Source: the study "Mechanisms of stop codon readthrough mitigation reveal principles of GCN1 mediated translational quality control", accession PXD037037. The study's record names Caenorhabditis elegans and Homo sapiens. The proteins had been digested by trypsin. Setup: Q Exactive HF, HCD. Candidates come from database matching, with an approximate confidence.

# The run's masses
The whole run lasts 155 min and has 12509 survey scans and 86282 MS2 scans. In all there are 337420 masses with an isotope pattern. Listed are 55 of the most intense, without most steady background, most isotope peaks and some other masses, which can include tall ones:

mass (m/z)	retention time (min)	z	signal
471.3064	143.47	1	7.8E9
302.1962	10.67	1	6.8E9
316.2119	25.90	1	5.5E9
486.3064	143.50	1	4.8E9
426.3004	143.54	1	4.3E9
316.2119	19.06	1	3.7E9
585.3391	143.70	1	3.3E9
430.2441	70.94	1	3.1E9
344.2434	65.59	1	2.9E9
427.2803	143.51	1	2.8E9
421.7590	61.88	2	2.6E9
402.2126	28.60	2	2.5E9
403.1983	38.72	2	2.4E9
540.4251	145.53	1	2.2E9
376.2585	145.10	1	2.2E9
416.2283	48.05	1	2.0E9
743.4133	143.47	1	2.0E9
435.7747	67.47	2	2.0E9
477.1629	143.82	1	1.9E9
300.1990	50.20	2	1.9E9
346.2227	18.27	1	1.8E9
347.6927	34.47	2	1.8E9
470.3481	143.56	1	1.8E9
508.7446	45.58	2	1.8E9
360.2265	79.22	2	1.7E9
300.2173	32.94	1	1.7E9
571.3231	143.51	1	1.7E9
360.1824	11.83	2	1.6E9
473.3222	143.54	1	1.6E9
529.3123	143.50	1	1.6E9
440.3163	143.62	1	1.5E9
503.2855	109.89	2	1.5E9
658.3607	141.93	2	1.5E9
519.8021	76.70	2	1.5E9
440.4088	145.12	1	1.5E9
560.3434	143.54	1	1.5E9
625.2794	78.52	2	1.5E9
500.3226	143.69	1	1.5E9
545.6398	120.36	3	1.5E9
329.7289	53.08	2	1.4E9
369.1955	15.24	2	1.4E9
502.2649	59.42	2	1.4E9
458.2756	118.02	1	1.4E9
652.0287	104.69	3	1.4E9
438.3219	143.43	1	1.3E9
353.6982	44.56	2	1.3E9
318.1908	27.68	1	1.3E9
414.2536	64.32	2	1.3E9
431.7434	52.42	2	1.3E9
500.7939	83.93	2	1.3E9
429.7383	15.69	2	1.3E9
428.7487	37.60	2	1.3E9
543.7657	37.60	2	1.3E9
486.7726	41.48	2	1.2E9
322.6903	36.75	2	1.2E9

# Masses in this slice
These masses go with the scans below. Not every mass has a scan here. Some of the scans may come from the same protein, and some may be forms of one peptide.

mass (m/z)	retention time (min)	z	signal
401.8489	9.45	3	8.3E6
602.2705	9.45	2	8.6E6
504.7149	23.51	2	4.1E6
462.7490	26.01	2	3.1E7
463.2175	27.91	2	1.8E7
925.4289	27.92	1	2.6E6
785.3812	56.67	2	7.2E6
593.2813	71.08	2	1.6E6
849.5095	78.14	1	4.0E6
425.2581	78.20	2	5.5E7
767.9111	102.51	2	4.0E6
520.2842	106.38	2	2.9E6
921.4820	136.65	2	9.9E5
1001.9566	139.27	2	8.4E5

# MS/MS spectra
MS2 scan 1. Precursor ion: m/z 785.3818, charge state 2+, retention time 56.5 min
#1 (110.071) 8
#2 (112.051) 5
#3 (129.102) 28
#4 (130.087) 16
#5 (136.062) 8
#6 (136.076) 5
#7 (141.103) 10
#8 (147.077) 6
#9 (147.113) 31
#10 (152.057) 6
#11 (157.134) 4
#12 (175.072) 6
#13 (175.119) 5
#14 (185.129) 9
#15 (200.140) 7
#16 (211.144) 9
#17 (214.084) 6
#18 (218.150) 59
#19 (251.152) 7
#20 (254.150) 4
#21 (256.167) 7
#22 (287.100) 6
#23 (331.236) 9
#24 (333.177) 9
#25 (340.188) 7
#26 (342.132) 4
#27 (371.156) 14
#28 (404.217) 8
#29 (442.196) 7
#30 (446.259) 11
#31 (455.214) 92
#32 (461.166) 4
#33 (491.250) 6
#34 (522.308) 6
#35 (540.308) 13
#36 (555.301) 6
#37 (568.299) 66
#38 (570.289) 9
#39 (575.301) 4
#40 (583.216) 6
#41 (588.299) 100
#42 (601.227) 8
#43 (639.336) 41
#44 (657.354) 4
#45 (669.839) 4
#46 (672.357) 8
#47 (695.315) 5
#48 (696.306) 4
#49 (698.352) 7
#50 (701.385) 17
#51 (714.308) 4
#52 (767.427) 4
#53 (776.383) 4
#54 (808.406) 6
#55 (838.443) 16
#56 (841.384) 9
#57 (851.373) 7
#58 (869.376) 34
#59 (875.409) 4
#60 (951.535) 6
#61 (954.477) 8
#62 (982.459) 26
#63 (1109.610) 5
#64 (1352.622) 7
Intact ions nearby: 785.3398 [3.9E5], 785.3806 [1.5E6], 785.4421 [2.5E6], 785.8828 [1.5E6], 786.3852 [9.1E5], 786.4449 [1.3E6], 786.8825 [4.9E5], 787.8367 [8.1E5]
Peptide matches:
1. SSGGGDGTIHIPSADAK, probability 99%
From: Rootletin-like coiled-coil domain-containing protein (lfi-1, H2L0I4)
Marked peaks:
m/z 588.299: y6
m/z 218.150: y2
m/z 869.376: b10
m/z 147.113: y1
m/z 129.102: y1-H2O
m/z 982.459: b11
m/z 701.385: y7
m/z 838.443: y8
m/z 130.087: y1-NH3
m/z 371.156: internal PSAD
m/z 841.384: a10
m/z 333.177: y3
m/z 211.144: internal IP
m/z 570.289: y6-H2O
m/z 110.071: immonium H
m/z 601.227: b8-H2O
m/z 404.217: y4
m/z 698.352: y15(2+)
m/z 1352.622: b15
m/z 200.140: y2-H2O
m/z 851.373: b10-H2O
m/z 442.196: internal PSADA
m/z 251.152: internal IH
m/z 214.084: b3-H2O
m/z 555.301: y11(2+)
m/z 951.535: y9
m/z 287.100: internal GGGD
m/z 491.250: y5
m/z 147.077: a2
m/z 175.072: b2
m/z 1109.610: y11
m/z 714.308: b9-H2O
m/z 776.383: p-H2O(2+)
m/z 461.166: b6
m/z 669.839: y14(2+)

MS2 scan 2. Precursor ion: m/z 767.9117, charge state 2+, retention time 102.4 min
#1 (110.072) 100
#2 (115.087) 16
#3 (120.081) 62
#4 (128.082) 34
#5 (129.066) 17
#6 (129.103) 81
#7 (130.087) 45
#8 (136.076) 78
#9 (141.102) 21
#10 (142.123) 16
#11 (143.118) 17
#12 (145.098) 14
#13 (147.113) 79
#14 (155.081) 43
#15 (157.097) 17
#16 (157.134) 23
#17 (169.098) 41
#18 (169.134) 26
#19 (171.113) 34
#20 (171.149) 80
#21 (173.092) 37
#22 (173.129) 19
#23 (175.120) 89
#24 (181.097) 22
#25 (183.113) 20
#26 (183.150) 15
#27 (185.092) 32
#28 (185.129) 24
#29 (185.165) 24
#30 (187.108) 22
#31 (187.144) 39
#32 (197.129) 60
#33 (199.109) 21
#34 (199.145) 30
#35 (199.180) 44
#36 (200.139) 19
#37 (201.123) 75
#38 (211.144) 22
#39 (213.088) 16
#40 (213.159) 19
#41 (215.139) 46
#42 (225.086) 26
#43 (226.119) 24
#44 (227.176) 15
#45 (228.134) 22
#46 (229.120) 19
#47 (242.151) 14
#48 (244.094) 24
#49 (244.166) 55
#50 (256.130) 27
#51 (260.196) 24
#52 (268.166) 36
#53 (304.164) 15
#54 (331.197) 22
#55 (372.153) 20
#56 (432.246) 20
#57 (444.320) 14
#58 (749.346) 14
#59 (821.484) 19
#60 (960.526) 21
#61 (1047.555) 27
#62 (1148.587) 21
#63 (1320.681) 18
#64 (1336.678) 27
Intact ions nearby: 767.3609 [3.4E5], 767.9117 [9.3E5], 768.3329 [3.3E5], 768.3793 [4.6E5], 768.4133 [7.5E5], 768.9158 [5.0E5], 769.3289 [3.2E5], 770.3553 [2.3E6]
Peptide matches:
1. LTATTSWQTLTSPK, probability 99%
From: Cubilin homolog (cubn-1, Q20911)
Marked peaks:
m/z 129.103: y1-H2O
m/z 147.113: y1
m/z 197.129: b2-H2O
m/z 244.166: y2
m/z 215.139: b2
m/z 130.087: y1-NH3
m/z 187.144: a2
m/z 268.166: b3-H2O
m/z 1047.555: y9
m/z 331.197: y3
m/z 1148.587: y10
m/z 432.246: y4
m/z 1320.681: y12

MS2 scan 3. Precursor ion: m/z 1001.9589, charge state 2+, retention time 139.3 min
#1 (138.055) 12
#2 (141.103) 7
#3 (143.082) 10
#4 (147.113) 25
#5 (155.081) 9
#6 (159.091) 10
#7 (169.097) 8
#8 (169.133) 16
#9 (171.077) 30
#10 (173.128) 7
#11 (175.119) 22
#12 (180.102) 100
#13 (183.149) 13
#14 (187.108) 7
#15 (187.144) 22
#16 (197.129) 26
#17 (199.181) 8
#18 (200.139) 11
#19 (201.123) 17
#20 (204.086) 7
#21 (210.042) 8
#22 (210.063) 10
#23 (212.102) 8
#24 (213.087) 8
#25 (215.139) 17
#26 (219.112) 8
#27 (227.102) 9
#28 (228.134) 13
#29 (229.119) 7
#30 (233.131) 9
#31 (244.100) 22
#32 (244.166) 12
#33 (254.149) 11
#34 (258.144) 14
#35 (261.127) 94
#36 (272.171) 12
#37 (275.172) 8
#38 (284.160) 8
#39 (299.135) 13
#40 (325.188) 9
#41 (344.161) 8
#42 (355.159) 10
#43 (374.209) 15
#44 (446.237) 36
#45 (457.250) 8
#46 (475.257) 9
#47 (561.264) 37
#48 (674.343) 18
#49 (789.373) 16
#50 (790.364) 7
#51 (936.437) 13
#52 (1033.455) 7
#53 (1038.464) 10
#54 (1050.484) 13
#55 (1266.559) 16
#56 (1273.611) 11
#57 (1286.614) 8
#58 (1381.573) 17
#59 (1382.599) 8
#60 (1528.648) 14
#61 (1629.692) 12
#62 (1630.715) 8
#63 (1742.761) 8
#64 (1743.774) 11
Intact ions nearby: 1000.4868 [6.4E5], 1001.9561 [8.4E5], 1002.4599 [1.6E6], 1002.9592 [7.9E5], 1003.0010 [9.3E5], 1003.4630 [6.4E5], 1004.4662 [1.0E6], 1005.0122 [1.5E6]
Peptide matches:
1. LM(ox)LTFDSENFDIDGNQK, probability 99%
From: Cubilin homolog (cubn-1, Q20911)
Marked peaks:
m/z 261.127: b2
m/z 561.264: y5
m/z 446.237: y4
m/z 197.129: b2-CH4SO
m/z 147.113: y1
m/z 674.343: y6
m/z 1381.573: y12
m/z 1266.559: y11
m/z 789.373: y7
m/z 374.209: b3
m/z 258.144: y2-NH3
m/z 1528.648: y13
m/z 936.437: y8
m/z 1050.484: y9
m/z 1629.692: y14
m/z 1743.774: y15 13C
m/z 233.131: a2
m/z 475.257: b4
m/z 275.172: y2
m/z 457.250: b4-H2O
m/z 1742.761: y15
m/z 1033.455: y9-NH3

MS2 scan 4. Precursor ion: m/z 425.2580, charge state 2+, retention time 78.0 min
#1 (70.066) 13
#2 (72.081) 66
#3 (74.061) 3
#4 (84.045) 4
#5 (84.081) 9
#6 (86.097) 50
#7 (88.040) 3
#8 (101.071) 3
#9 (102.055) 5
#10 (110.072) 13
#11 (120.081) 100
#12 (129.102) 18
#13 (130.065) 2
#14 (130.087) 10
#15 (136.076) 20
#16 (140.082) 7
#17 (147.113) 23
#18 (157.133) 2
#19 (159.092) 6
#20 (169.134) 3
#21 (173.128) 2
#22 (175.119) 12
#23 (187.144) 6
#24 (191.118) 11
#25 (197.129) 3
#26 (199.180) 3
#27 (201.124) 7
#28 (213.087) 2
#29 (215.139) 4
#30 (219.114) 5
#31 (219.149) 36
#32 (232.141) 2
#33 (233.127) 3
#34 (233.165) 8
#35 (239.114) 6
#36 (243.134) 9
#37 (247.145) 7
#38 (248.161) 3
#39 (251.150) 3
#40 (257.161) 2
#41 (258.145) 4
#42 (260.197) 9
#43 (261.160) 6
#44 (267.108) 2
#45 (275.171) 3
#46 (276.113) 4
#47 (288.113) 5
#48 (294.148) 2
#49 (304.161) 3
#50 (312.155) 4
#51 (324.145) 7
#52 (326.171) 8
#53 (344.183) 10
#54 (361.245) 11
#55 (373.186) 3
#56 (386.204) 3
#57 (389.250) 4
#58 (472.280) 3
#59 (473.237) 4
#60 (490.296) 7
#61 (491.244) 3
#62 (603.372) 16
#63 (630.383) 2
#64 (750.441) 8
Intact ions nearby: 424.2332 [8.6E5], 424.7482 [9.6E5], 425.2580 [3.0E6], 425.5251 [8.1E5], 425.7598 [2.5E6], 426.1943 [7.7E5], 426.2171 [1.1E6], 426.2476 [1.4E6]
Peptide matches:
1. VFIETIK, probability 99%
From: Rootletin-like coiled-coil domain-containing protein (lfi-1, H2L0I4)
Marked peaks:
m/z 120.081: immonium F
m/z 72.081: immonium V
m/z 86.097: immonium L/I
m/z 219.149: a2
m/z 147.113: y1
m/z 129.102: y1-H2O
m/z 603.372: y5
m/z 361.245: y3
m/z 130.087: y1-NH3
m/z 344.183: internal IET
m/z 260.197: y2
m/z 84.081: immonium K-NH3
m/z 243.134: internal IE
m/z 233.165: internal FI-CO
m/z 326.171: internal IET-H2O
m/z 750.441: y6
m/z 247.145: b2
m/z 261.160: internal FI
m/z 187.144: internal TI-CO
m/z 102.055: immonium E
m/z 215.139: internal TI
m/z 84.045: immonium E-H2O
m/z 197.129: internal TI-H2O
m/z 472.280: y4-H2O
m/z 74.061: immonium T

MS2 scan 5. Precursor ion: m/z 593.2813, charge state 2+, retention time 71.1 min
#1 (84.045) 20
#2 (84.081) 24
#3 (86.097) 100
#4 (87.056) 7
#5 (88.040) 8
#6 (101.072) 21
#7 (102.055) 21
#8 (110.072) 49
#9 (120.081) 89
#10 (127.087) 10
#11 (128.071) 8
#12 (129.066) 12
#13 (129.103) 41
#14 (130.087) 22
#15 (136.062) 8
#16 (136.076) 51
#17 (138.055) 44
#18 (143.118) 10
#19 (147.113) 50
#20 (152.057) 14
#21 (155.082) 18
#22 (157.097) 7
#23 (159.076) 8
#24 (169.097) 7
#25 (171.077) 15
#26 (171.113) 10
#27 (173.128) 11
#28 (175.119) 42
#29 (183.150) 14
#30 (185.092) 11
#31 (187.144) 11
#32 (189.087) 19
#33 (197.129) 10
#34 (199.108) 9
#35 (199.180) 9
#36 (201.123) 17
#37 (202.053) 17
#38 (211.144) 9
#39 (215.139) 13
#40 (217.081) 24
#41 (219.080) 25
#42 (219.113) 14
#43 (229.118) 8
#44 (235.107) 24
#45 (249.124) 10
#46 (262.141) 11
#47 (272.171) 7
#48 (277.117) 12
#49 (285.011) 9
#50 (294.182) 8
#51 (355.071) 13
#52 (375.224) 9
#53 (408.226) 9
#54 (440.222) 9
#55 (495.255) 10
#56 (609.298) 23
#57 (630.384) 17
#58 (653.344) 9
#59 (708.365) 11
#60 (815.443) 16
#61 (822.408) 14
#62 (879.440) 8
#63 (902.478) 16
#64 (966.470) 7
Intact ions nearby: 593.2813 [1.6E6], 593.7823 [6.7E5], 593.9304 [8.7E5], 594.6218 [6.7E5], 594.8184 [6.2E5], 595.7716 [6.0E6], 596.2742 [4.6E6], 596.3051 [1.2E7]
Peptide matches:
1. TDFNVNSGGFK, probability 99%
From: Cubilin homolog (cubn-1, Q20911)
Marked peaks:
m/z 120.081: immonium F
m/z 147.113: y1
m/z 129.103: y1-H2O
m/z 217.081: b2
m/z 84.081: immonium K-NH3
m/z 609.298: y6
m/z 130.087: y1-NH3
m/z 189.087: a2
m/z 822.408: y8
m/z 708.365: y7
m/z 495.255: y5
m/z 408.226: y4
m/z 294.182: y2
m/z 88.040: immonium D
m/z 87.056: immonium N

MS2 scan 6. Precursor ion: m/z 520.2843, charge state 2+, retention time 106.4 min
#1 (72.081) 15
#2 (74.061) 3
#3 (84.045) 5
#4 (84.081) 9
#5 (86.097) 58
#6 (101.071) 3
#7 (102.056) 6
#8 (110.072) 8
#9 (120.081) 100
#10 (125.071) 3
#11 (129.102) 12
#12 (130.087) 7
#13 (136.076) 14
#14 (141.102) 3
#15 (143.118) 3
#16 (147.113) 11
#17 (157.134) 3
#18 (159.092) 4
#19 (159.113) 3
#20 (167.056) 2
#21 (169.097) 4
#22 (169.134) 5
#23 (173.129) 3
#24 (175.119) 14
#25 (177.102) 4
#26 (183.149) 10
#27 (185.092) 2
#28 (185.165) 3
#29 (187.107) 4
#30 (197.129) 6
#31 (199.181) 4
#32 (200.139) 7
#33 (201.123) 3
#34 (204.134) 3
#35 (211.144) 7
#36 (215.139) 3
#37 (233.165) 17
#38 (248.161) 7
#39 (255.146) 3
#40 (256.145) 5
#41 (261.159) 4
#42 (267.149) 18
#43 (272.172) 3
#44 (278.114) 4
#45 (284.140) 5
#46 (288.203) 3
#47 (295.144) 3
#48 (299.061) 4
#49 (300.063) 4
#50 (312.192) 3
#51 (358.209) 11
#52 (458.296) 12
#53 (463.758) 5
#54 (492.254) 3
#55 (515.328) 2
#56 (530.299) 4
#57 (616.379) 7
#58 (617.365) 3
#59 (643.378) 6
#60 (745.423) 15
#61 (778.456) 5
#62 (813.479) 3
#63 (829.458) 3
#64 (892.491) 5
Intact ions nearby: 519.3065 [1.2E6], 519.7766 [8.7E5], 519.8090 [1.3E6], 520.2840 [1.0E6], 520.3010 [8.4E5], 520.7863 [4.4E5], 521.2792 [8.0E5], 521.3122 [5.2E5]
Peptide matches:
1. FFETNLIR, probability 99%
From: Cubilin homolog (cubn-1, Q20911)
Marked peaks:
m/z 120.081: immonium F
m/z 86.097: immonium L/I
m/z 267.149: a2
m/z 745.423: y6
m/z 175.119: y1
m/z 616.379: y5
m/z 102.056: immonium E
m/z 892.491: y7
m/z 84.045: immonium E-H2O
m/z 295.144: b2
m/z 74.061: immonium T
m/z 288.203: y2
m/z 515.328: y4

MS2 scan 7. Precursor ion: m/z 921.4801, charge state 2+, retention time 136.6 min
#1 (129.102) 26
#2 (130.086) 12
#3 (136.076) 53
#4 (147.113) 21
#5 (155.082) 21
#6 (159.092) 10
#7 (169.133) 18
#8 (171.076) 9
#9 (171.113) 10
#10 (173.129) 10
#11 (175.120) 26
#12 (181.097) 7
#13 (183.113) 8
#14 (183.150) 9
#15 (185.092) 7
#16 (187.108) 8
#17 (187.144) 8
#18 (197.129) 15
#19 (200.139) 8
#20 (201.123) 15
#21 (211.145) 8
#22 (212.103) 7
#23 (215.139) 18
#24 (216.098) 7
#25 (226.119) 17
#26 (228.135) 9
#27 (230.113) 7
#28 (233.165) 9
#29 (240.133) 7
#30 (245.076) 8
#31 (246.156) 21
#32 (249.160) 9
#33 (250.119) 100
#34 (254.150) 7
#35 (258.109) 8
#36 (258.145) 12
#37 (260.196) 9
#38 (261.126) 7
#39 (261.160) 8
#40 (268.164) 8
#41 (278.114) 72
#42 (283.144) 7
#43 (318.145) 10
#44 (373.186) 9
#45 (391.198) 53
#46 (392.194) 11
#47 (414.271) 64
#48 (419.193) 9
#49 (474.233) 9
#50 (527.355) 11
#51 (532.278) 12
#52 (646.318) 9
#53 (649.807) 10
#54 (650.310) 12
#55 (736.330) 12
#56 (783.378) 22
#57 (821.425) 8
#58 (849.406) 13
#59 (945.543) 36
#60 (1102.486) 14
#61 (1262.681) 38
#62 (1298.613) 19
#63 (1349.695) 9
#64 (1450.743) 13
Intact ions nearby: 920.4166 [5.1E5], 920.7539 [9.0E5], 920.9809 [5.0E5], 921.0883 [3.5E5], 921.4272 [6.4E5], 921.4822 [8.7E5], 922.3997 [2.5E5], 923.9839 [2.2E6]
Peptide matches:
1. NYITSPGYPSAYLPGIK selected as M+1, probability 99%
From: Cubilin homolog (cubn-1, Q20911)
Marked peaks:
m/z 250.119: a2
m/z 278.114: b2
m/z 414.271: y4
m/z 136.076: immonium Y
m/z 391.198: b3
m/z 1262.681: y12
m/z 945.543: y9
m/z 129.102: y1-H2O
m/z 155.082: internal PG
m/z 147.113: y1
m/z 215.139: internal IT
m/z 197.129: internal IT-H2O
m/z 1450.743: y14
m/z 532.278: internal PSAYL
m/z 130.086: y1-NH3
m/z 527.355: y5
m/z 171.113: internal GI
m/z 318.145: internal PGY
m/z 373.186: b3-H2O
m/z 260.196: y2
m/z 474.233: b4-H2O
m/z 419.193: internal YPSA
m/z 183.150: internal LP-CO
m/z 1349.695: y13
m/z 268.164: internal LPG
m/z 187.144: internal IT-CO
m/z 211.145: internal LP
m/z 185.092: internal SP
m/z 261.126: internal YP

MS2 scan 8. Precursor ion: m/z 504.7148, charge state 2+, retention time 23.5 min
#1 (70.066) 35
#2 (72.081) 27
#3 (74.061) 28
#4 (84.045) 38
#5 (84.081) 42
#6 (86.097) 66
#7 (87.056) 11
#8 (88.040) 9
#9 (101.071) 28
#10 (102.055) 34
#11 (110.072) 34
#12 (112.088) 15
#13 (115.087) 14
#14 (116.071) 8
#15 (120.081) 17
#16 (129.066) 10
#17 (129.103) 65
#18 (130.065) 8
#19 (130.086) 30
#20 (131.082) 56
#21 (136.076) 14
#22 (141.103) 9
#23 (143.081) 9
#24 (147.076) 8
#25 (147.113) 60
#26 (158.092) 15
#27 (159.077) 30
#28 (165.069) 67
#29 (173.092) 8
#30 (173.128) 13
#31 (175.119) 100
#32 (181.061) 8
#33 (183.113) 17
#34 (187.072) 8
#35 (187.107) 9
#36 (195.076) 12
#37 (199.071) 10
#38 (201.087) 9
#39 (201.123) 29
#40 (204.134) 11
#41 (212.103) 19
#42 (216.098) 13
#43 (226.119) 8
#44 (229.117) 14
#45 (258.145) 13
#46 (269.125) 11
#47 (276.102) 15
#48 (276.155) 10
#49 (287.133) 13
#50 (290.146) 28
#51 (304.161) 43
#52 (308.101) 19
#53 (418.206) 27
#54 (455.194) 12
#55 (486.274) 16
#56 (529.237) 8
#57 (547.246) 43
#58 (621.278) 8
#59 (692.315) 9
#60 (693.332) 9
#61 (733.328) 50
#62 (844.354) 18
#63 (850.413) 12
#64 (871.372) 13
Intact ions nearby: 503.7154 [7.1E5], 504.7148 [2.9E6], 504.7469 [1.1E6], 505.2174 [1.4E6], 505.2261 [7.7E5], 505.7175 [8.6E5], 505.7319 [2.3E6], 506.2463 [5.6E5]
Peptide matches:
1. M(ox)QWENER, probability 99%
From: Rootletin-like coiled-coil domain-containing protein (lfi-1, H2L0I4)
Marked peaks:
m/z 175.119: y1
m/z 733.328: y5
m/z 304.161: y2
m/z 547.246: y4
m/z 84.045: immonium E-H2O
m/z 102.055: immonium E
m/z 101.071: immonium Q
m/z 418.206: y3
m/z 212.103: b2-CH4SO
m/z 844.354: y6-NH3
m/z 112.088: immonium R-NH3
m/z 158.092: y1-NH3
m/z 276.102: b2
m/z 287.133: y2-NH3
m/z 87.056: immonium N
m/z 529.237: y4-H2O

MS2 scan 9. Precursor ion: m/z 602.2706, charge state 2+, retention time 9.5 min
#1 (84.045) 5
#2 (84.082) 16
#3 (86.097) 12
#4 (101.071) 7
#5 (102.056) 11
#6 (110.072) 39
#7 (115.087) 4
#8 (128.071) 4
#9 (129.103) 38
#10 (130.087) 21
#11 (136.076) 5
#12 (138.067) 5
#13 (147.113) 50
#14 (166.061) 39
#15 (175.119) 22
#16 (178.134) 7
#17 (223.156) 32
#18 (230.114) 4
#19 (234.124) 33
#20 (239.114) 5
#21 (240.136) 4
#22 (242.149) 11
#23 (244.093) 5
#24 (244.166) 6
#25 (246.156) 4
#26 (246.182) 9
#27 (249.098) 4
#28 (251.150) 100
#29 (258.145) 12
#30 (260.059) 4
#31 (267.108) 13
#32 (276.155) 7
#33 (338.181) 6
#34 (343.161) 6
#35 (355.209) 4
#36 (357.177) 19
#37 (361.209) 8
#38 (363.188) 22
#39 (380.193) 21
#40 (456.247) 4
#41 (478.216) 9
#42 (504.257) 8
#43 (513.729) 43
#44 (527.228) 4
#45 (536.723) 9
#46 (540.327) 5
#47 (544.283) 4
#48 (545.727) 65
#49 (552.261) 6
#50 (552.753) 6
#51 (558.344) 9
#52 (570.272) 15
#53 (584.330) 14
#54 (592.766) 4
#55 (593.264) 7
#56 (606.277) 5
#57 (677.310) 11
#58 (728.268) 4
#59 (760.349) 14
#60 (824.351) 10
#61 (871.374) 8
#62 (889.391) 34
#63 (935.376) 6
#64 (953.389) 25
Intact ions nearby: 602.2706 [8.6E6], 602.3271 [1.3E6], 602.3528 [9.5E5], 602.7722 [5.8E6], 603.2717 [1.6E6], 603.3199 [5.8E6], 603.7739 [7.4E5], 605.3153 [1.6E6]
Peptide matches:
1. LHEM(ox)AQDSEK, probability 99%
From: Rootletin-like coiled-coil domain-containing protein (lfi-1, H2L0I4)
Marked peaks:
m/z 251.150: b2
m/z 545.727: y9(2+)
m/z 147.113: y1
m/z 513.729: y9-CH4SO(2+)
m/z 110.072: immonium H
m/z 129.103: y1-H2O
m/z 889.391: y8-CH4SO
m/z 223.156: a2
m/z 953.389: y8
m/z 363.188: y3
m/z 130.087: y1-NH3
m/z 380.193: b3
m/z 84.082: immonium K-NH3
m/z 570.272: p-CH4SO(2+)
m/z 760.349: y7-CH4SO
m/z 267.108: internal HE
m/z 86.097: immonium L/I
m/z 258.145: y2-H2O
m/z 677.310: y6
m/z 102.056: immonium E
m/z 824.351: y7
m/z 478.216: y4
m/z 536.723: y9-H2O(2+)
m/z 276.155: y2
m/z 593.264: p-H2O(2+)
m/z 101.071: immonium Q
m/z 935.376: y8-H2O
m/z 239.114: internal HE-CO
m/z 244.093: internal QD
m/z 606.277: y5
m/z 84.045: immonium E-H2O
m/z 527.228: b4
m/z 249.098: internal HE-H2O

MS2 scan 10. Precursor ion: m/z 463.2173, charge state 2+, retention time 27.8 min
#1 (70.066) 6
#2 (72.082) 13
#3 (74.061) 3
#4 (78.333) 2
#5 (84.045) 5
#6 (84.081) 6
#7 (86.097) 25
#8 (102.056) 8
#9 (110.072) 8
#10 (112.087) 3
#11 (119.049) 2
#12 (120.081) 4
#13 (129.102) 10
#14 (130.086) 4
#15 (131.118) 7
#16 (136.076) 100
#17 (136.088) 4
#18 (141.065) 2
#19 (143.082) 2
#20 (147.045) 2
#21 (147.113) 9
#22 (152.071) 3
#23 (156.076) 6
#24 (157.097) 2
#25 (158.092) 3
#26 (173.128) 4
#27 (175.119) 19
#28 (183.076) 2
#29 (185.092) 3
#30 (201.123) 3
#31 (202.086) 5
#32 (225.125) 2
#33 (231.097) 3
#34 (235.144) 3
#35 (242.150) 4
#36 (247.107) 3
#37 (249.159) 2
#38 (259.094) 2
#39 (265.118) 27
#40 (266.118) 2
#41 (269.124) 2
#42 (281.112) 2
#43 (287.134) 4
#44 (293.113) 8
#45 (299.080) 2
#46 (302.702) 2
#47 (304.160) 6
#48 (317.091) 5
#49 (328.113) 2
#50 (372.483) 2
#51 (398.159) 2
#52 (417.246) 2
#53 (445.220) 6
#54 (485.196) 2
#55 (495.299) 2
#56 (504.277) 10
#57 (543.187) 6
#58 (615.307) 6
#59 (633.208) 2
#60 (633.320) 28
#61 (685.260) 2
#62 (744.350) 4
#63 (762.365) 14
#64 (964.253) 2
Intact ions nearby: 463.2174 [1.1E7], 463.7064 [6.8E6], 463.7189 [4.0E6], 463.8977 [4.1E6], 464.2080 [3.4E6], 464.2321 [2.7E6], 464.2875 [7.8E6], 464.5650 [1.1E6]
Peptide matches:
1. YEESIER, probability 99%
From: Rootletin-like coiled-coil domain-containing protein (lfi-1, H2L0I4)
Marked peaks:
m/z 136.076: immonium Y
m/z 633.320: y5
m/z 265.118: a2
m/z 86.097: immonium L/I
m/z 175.119: y1
m/z 762.365: y6
m/z 504.277: y4
m/z 102.056: immonium E
m/z 293.113: b2
m/z 304.160: y2
m/z 615.307: y5-H2O
m/z 84.045: immonium E-H2O
m/z 287.134: y2-NH3
m/z 744.350: y6-H2O
m/z 173.128: internal SI-CO
m/z 158.092: y1-NH3
m/z 201.123: internal SI
m/z 231.097: internal EE-CO
m/z 112.087: immonium R-NH3
m/z 417.246: y3
m/z 259.094: internal EE

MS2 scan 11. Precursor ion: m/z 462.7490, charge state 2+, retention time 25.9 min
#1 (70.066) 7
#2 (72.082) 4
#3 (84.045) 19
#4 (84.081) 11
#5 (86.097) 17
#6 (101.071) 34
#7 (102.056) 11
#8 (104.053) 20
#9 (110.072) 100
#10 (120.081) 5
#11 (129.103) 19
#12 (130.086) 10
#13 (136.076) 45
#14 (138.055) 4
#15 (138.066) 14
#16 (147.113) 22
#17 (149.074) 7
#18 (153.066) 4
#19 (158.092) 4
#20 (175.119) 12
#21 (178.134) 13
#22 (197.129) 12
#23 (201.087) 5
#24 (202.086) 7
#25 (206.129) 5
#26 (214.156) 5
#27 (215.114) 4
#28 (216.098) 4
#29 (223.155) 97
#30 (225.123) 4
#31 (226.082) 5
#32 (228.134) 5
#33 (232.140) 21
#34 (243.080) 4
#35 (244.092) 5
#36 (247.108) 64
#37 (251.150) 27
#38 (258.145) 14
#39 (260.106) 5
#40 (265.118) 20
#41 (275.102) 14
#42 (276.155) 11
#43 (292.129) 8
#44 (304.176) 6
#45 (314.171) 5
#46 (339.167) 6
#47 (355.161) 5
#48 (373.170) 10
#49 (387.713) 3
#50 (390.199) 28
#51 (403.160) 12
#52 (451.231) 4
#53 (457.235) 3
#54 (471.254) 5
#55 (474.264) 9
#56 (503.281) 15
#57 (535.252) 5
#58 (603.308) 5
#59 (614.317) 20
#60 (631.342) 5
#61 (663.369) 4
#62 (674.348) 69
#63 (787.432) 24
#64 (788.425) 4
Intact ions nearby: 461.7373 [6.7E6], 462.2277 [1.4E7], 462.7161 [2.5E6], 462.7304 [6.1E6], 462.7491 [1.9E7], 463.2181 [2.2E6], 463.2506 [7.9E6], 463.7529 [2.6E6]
Peptide matches:
1. HIAELEGR, probability 99%
From: Rootletin-like coiled-coil domain-containing protein (lfi-1, H2L0I4)
Marked peaks:
m/z 110.072: immonium H
m/z 223.155: a2
m/z 674.348: y6
m/z 251.150: b2
m/z 787.432: y7
m/z 232.140: y2
m/z 84.045: immonium E-H2O
m/z 86.097: immonium L/I
m/z 175.119: y1
m/z 102.056: immonium E
m/z 474.264: y4
m/z 304.176: b3-H2O
m/z 314.171: internal IAE
m/z 201.087: internal AE
m/z 603.308: y5
m/z 158.092: y1-NH3
m/z 215.114: y2-NH3
m/z 451.231: b4
m/z 457.235: y4-NH3

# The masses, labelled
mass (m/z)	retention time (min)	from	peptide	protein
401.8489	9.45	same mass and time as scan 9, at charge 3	LHEM(ox)AQDSEK	lfi-1
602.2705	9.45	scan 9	LHEM(ox)AQDSEK	lfi-1
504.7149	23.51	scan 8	M(ox)QWENER	lfi-1
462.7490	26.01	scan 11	HIAELEGR	lfi-1
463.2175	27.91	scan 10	YEESIER	lfi-1
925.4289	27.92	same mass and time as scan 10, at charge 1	YEESIER	lfi-1
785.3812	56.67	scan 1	SSGGGDGTIHIPSADAK	lfi-1
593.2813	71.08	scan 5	TDFNVNSGGFK	cubn-1
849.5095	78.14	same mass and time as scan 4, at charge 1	VFIETIK	lfi-1
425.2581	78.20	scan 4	VFIETIK	lfi-1
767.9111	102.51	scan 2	LTATTSWQTLTSPK	cubn-1
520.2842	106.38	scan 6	FFETNLIR	cubn-1
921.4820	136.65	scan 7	NYITSPGYPSAYLPGIK selected as M+1	cubn-1
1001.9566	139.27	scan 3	LM(ox)LTFDSENFDIDGNQK	cubn-1

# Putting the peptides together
- Scans 1, 4, 8, 9, 10 and 11: 6 peptides of Rootletin-like coiled-coil domain-containing protein (lfi-1, H2L0I4). These scans cover residues 78-94, 221-228, 336-342, 468-474, 517-523 and 562-571 of its 2392 residues.
- Scans 2, 3, 5, 6 and 7: 5 peptides of Cubilin homolog (cubn-1, Q20911). These scans cover residues 1703-1719, 2162-2169, 2510-2526, 3492-3502 and 3519-3532 of its 4047 residues.